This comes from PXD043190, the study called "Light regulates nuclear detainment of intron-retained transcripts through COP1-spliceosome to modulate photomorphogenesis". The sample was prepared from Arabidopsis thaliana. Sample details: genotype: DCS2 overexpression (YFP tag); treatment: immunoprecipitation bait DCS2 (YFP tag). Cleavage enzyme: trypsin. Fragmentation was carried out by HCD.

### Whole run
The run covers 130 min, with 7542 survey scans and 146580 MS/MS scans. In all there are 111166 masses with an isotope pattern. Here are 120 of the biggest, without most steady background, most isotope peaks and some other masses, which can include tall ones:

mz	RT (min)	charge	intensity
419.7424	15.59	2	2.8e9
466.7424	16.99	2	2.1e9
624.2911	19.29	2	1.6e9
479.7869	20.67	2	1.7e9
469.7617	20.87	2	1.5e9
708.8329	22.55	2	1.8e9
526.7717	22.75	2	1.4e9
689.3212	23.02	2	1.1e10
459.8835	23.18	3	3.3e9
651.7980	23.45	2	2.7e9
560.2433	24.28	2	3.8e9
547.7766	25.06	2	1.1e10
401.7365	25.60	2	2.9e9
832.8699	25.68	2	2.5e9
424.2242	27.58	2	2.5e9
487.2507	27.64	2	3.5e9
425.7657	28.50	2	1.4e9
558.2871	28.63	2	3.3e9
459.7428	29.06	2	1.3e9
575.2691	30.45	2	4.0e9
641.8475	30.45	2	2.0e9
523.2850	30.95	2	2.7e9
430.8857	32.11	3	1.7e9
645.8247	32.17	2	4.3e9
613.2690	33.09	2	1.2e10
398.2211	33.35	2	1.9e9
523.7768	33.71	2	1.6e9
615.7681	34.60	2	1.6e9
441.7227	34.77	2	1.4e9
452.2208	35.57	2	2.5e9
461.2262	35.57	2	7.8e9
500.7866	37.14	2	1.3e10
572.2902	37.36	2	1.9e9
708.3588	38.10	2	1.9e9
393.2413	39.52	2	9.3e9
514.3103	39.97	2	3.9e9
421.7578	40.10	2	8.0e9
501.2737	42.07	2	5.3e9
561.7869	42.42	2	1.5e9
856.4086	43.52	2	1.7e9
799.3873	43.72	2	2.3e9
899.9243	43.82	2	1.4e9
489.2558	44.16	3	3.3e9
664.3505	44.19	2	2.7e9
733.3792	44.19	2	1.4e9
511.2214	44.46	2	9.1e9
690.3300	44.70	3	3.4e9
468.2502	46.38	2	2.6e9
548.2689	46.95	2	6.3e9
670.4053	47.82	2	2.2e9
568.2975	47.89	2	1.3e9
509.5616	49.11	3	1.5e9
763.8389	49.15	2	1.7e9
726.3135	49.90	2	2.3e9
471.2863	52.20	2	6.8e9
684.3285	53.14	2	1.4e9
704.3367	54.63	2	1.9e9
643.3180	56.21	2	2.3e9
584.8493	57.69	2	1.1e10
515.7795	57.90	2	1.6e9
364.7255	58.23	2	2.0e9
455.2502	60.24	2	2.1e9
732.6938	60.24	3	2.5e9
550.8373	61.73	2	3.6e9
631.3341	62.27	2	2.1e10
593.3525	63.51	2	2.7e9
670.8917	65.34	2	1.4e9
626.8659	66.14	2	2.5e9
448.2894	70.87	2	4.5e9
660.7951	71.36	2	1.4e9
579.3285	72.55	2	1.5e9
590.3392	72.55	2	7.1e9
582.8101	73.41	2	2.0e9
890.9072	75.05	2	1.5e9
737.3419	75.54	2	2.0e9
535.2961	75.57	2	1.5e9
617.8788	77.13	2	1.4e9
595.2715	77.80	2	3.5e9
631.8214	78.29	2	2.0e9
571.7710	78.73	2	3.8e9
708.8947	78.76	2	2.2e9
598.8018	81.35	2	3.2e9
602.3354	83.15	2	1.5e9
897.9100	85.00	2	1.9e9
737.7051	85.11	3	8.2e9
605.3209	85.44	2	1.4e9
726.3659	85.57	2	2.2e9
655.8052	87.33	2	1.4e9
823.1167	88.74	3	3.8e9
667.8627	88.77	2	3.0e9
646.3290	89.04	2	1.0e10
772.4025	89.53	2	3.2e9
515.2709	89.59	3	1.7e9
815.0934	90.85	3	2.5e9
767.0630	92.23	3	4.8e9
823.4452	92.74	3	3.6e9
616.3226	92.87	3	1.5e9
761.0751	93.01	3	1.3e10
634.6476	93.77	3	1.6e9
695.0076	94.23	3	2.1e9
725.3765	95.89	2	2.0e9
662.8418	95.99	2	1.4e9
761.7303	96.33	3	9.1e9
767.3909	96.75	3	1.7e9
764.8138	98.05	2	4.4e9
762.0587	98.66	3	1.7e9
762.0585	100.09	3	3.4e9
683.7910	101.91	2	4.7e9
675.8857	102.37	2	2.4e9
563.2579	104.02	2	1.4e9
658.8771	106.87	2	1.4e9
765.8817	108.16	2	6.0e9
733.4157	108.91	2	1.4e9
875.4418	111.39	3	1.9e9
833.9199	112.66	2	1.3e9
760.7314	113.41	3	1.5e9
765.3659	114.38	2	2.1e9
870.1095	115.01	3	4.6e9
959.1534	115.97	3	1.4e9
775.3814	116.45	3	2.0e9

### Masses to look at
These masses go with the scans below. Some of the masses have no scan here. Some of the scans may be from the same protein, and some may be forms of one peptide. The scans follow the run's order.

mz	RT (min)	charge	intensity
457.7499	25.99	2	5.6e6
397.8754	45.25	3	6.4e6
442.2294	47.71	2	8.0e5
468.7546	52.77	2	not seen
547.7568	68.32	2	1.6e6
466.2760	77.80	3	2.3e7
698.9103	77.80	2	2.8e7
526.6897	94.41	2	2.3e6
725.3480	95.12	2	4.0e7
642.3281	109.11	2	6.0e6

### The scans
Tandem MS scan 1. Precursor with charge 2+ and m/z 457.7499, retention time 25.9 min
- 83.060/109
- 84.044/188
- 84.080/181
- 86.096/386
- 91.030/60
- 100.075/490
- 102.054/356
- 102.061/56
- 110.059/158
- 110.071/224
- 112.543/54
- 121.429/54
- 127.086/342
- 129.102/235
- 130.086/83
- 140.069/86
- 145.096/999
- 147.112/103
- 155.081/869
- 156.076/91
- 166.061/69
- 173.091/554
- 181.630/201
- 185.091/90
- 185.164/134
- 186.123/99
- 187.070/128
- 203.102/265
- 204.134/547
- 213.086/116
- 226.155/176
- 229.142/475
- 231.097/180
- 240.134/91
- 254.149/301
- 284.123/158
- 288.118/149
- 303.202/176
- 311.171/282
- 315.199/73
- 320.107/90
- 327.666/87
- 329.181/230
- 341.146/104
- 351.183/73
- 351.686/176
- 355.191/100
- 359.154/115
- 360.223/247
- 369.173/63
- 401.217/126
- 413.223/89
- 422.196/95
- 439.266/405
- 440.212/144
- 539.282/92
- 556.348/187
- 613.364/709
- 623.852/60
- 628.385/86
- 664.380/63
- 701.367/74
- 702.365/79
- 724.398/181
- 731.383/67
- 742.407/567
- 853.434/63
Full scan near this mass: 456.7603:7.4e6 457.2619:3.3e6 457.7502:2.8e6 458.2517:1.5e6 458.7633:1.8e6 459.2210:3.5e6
Peptide matches:
#1 ATEGVPGVGK: 0.99
Assigned peaks:
a2 145.096
b2-H2O 155.081
y7 613.364
y8 742.407
b2 173.091
y2 204.134
y5(2+) 229.142
immonium E 102.054
int(GVP) 254.149
int(GVPG) 311.171
int(TE-CO) 203.102
y4 360.223
y1-H2O 129.102
immonium E-H2O 84.044
y6 556.348
immonium K-NH3 84.080
y8-H2O 724.398
int(TE) 231.097
y3 303.202
b3-H2O 284.123
int(TEG) 288.118
b5-H2O 440.212
int(EG) 187.070
int(TE-H2O) 213.086
b4 359.154
b4-H2O 341.146
y1 147.112
y2-H2O 186.123
y9-H2O(2+) 413.223
y1-NH3 130.086

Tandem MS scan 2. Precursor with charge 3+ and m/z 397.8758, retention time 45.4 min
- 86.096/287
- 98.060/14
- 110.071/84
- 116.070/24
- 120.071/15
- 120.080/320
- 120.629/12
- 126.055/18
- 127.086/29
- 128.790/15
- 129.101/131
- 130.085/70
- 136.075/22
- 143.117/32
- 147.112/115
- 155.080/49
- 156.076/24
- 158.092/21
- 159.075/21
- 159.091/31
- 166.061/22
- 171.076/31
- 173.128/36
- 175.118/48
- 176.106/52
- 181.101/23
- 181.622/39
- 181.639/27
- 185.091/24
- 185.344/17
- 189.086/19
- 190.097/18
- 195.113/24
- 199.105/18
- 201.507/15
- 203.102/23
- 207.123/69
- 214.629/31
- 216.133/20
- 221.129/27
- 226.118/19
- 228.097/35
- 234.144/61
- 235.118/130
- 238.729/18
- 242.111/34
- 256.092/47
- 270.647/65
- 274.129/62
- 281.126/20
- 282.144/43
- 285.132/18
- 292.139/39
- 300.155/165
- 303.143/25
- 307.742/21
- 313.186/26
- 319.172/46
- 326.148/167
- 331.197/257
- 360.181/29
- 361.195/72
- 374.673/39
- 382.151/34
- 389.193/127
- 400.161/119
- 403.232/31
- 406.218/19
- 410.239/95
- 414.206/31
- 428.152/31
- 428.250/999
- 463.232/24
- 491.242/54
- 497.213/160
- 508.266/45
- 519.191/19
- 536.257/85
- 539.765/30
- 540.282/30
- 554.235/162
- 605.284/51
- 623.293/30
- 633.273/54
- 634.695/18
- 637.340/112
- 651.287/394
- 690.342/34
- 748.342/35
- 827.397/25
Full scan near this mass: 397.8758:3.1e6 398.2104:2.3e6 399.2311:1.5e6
Peptide matches:
#1 LPGPHFDPPSK: 0.99
Assigned peaks:
y4 428.250
int(PGPHFD) 651.287
immonium F 120.080
immonium L/I 86.096
y3 331.197
int(PHFD) 497.213
y1-H2O 129.101
int(PH) 235.118
int(PGPH) 389.193
int(HFD) 400.161
y1 147.112
y4-H2O 410.239
int(PGPHF) 536.257
immonium H 110.071
y1-NH3 130.085
int(PH-CO) 207.123
y2 234.144
y9(2+) 491.242
int(PG) 155.080
int(PPS) 282.144
int(GPH) 292.139
y6 690.342
y7(2+) 414.206
y4(2+) 214.629
y10(2+) 539.765
y10(3+) 360.181
int(PG-CO) 127.086
y3-H2O 313.186
y7 827.397
int(PS) 185.091
int(PP) 195.113
y2-H2O 216.133
int(HF) 285.132

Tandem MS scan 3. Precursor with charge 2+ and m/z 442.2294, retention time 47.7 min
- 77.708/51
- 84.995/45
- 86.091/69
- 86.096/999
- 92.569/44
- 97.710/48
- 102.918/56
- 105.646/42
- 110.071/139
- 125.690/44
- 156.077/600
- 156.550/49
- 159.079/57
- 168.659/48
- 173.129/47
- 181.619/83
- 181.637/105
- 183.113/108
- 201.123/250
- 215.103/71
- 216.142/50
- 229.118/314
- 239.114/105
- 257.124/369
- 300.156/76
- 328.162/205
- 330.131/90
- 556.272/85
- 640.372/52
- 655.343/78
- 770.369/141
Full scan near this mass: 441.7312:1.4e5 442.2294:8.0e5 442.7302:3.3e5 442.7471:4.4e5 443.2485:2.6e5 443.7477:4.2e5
Peptide matches:
#1 IDVDIATH: 0.99
Assigned peaks:
immonium L/I 86.096
y1 156.077
y2 257.124
b2 229.118
a2 201.123
y3 328.162
y7 770.369
immonium H 110.071
y2-H2O 239.114
int(DVD) 330.131
y5 556.272
y6 655.343
int(DIA) 300.156
int(DV) 215.103

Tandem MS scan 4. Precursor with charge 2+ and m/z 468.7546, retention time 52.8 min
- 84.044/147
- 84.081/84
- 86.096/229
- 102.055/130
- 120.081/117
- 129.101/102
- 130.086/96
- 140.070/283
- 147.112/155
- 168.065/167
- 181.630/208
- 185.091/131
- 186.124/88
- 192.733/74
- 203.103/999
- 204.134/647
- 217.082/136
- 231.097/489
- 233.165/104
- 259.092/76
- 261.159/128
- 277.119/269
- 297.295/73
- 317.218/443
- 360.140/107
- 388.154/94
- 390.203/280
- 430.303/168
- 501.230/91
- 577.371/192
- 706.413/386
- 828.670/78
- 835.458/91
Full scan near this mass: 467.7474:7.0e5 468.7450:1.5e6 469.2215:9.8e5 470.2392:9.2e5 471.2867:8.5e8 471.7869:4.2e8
Peptide matches:
#1 TEEFLIGK: 0.99
Assigned peaks:
a2 203.103
y2 204.134
b2 231.097
y3 317.218
y6 706.413
int(EFL) 390.203
int(EF) 277.119
immonium L/I 86.096
y5 577.371
y4 430.303
y1 147.112
immonium E-H2O 84.044
immonium E 102.055
int(FL) 261.159
immonium F 120.081
b3 360.140
int(FL-CO) 233.165
y1-H2O 129.101
y1-NH3 130.086
y7 835.458
y2-H2O 186.124
immonium K-NH3 84.081
int(EE) 259.092

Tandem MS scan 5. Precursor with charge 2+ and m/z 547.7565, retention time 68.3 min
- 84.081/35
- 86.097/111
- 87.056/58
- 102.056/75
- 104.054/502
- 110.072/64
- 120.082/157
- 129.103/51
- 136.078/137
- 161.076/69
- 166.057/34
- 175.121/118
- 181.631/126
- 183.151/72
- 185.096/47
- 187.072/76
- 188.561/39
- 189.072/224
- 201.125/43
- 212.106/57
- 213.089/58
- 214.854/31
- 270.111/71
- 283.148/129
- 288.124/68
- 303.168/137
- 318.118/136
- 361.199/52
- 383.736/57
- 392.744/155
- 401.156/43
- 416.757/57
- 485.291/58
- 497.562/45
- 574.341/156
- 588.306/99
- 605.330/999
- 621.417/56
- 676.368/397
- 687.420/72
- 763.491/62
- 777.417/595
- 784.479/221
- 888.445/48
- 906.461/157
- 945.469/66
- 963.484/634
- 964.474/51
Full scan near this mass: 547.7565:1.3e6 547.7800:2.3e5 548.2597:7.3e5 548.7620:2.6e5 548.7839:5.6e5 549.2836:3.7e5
Peptide matches:
#1 MGETAPFWR: 0.99
Assigned peaks:
y4 605.330
y8 963.484
y6 777.417
immonium M 104.054
y5 676.368
b2 189.072
immonium F 120.082
y7 906.461
y4(2+) 303.168
b3 318.118
y1 175.121
y4-NH3 588.306
int(GE) 187.072
immonium E 102.056
int(GET-H2O) 270.111
a2 161.076
int(GET) 288.124
y8-H2O 945.469
y7-H2O 888.445
b4-H2O 401.156

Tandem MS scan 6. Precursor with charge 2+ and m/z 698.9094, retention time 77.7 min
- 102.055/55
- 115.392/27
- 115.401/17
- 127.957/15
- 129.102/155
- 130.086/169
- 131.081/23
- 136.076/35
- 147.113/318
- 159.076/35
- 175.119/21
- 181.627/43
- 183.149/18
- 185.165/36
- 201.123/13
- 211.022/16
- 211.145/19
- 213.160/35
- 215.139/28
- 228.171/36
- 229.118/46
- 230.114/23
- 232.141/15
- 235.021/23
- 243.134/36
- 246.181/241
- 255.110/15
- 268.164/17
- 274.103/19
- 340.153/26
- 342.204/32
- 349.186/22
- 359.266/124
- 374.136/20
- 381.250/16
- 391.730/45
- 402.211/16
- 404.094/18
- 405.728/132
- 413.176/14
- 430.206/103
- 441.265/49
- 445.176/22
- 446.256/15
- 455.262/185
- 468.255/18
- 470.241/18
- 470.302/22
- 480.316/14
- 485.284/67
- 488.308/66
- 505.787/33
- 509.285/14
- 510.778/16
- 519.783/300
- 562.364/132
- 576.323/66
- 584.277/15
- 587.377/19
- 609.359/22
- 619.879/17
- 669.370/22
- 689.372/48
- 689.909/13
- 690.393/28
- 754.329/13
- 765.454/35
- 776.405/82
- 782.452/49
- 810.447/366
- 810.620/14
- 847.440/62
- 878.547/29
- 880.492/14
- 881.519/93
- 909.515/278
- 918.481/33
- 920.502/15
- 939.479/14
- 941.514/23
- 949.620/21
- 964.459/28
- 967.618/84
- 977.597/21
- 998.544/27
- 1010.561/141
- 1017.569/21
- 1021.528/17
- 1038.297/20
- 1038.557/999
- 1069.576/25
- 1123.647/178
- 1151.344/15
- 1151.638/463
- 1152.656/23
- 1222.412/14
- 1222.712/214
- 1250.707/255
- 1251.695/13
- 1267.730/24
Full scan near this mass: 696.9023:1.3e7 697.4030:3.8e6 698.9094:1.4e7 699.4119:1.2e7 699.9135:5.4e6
Peptide matches:
#1 SADRPGLLVELVK: 0.99
Assigned peaks:
b10 1038.557
b11 1151.638
b8 810.447
y1 147.113
b10(2+) 519.783
b9 909.515
b12 1250.707
y2 246.181
a12 1222.712
b9(2+) 455.262
a11 1123.647
y1-NH3 130.086
y1-H2O 129.102
a10 1010.561
y10(2+) 562.364
b8(2+) 405.728
y3 359.266
b4 430.206
a9 881.519
y9 967.618
b11(2+) 576.323
y4 488.308
immonium E 102.055
a8 782.452
int(VE) 229.118
int(EL) 243.134
int(LV-CO) 185.165
y2-H2O 228.171
b2 159.076
int(LV) 213.160
int(LVE) 342.204
p-NH3(2+) 690.393
int(EL-CO) 215.139
a2 131.081
y4-H2O 470.302
int(PGLLVE) 609.359
b7(2+) 349.186
y5 587.377
b3 274.103
int(PGL) 268.164
y11(2+) 619.879
b10-NH3 1021.528
int(PGLL) 381.250
a4 402.211
b10-H2O(2+) 510.778
b9-H2O(2+) 446.256
b6 584.277
b4-NH3 413.176
int(PGLLV) 480.316
int(VE-CO) 201.123
p-H2O(2+) 689.909

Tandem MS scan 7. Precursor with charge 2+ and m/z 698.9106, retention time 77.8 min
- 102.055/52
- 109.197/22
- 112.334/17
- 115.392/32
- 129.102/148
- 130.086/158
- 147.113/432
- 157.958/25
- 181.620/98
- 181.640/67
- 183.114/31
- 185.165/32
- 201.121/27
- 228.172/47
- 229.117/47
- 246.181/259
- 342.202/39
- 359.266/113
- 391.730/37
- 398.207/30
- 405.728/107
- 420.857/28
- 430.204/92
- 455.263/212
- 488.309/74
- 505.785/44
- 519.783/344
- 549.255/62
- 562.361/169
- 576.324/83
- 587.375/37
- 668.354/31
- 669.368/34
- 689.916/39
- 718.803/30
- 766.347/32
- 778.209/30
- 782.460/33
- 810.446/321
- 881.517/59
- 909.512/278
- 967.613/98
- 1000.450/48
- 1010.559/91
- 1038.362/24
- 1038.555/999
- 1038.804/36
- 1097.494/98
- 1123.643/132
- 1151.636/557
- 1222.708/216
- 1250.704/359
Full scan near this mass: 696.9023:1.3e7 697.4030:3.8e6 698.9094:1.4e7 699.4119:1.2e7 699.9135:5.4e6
The same precursor as scan 6 and at about the same time. Recurring here: that scan's b12, y1, y2, y3, y4, y5, y9 and y10(2+).
Peptide matches:
#1 SADRPGLLVELVK: 0.99
Assigned peaks:
b10 1038.555
b11 1151.636
y1 147.113
b12 1250.704
b10(2+) 519.783
b8 810.446
b9 909.512
y2 246.181
a12 1222.708
b9(2+) 455.263
y10(2+) 562.361
y1-NH3 130.086
y1-H2O 129.102
a11 1123.643
y3 359.266
b8(2+) 405.728
y9 967.613
b4 430.204
a10 1010.559
b11(2+) 576.324
y4 488.309
a9 881.517
immonium E 102.055
int(VE) 229.117
y2-H2O 228.172
int(LVE) 342.202
y5 587.375

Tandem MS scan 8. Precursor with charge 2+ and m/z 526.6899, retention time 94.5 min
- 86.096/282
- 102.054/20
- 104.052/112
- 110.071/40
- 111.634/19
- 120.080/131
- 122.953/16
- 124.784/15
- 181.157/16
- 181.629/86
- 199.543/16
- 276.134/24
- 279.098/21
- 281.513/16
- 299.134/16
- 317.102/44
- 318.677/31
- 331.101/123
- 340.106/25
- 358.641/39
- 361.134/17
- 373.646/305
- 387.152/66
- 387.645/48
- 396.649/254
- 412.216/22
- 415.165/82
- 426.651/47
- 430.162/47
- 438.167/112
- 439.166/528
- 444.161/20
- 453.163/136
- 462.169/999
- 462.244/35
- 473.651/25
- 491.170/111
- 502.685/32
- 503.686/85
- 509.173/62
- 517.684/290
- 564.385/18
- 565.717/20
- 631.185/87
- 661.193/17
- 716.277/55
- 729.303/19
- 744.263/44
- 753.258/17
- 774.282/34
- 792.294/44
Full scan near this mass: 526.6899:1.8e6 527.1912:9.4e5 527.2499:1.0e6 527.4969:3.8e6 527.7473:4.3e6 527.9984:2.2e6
Peptide matches: unassigned

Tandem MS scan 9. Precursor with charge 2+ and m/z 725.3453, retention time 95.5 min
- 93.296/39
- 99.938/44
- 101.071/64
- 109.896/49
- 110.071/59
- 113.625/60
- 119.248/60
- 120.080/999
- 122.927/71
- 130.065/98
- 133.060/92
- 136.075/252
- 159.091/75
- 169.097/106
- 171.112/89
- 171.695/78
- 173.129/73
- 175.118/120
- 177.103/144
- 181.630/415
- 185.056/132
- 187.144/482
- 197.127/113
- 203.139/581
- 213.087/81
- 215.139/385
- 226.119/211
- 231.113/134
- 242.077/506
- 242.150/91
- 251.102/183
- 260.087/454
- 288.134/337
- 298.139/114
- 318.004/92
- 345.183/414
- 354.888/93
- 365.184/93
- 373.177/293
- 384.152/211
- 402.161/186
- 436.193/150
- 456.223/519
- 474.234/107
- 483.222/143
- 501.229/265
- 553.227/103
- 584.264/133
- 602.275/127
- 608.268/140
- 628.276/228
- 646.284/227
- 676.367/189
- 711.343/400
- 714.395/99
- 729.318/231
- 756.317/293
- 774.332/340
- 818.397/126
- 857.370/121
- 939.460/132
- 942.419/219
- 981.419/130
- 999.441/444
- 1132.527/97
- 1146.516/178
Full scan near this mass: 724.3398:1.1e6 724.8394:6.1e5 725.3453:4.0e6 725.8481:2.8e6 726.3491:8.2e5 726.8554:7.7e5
Peptide matches:
#1 DSGLQTGDPAGFTLA: 0.99
Assigned peaks:
immonium F 120.080
y2 203.139
b3-H2O 242.077
int(TL-CO) 187.144
b3 260.087
b11 999.441
int(TL) 215.139
b8 774.332
b4 373.177
b8-H2O 756.317
b5 501.229
b10 942.419
int(PAG) 226.119
y7 676.367
int(QTGD) 402.161
b12 1146.516
b5-H2O 483.222
b6-H2O 584.264
b2-H2O 185.056
b11-H2O 981.419
b6 602.275
int(TL-H2O) 197.127
int(PAGFT) 474.234
int(PA) 169.097
int(LQ) 242.150
int(GL) 171.112
int(DP) 213.087
immonium Q 101.071

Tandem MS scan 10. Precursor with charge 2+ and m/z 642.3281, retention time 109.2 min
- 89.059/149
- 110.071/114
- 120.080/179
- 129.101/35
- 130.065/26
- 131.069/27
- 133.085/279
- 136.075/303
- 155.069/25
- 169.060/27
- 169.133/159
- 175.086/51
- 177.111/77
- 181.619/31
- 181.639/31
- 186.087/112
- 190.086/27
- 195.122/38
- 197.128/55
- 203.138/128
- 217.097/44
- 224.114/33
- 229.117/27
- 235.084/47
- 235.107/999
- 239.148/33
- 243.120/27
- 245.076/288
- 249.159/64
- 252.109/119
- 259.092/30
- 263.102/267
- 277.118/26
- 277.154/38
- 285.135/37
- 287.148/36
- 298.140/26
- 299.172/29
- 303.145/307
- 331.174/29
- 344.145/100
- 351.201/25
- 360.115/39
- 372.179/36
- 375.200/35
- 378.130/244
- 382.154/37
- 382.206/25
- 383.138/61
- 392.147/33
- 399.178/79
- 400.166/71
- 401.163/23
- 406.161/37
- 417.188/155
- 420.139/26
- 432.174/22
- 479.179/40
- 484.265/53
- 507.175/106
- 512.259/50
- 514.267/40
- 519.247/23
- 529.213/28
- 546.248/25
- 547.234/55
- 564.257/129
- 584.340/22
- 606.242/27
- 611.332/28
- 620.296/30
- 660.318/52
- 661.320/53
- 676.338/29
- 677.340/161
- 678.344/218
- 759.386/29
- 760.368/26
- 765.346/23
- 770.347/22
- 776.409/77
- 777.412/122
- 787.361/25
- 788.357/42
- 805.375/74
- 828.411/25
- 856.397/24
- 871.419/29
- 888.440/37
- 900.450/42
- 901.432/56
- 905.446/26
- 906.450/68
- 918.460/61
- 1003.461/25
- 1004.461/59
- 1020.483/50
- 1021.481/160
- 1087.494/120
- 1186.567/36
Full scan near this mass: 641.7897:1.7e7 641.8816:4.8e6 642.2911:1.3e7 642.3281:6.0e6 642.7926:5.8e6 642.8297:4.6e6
Peptide matches:
#1 ANLTFEELYIA: 0.85
Assigned peaks:
immonium Y 136.075
immonium F 120.080
y2 203.138
b2 186.087
b7 805.375
b8 918.460
b8-NH3 901.432
b7-NH3 788.357
b8-H2O 900.450
b3 299.172
b6 676.338
b2-NH3 169.060
b7-H2O 787.361
b4-H2O 382.206

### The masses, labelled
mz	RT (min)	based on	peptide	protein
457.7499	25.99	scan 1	ATEGVPGVGK	hypothetical protein (A0A178WGJ4)
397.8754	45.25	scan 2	LPGPHFDPPSK	hypothetical protein (A0A178WGJ4)
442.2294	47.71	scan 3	IDVDIATH	ACR11 (or a close relative)
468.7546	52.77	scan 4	TEEFLIGK	XDH1
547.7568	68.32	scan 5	MGETAPFWR	AHASS2
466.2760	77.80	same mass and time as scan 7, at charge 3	SADRPGLLVELVK	ACR11
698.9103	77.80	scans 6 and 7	SADRPGLLVELVK	ACR11
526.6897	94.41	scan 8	unknown	-
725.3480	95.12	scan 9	DSGLQTGDPAGFTLA	PSAK
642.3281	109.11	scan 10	ANLTFEELYIA	hypothetical protein (A0A178WGJ4)

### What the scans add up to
- Scans 1, 2 and 10: 3 peptides of hypothetical protein (At1g64850, A0A178WGJ4). These scans cover residues 36-46, 58-68 and 127-136 of its 162 residues.
- Scans 3, 6 and 7: 2 peptides of ACT domain-containing protein ACR11 (ACR11, Q9FZ47). These scans cover residues 194-201 and 218-230 of its 290 residues. 1 of the peptides could also come from a close relative.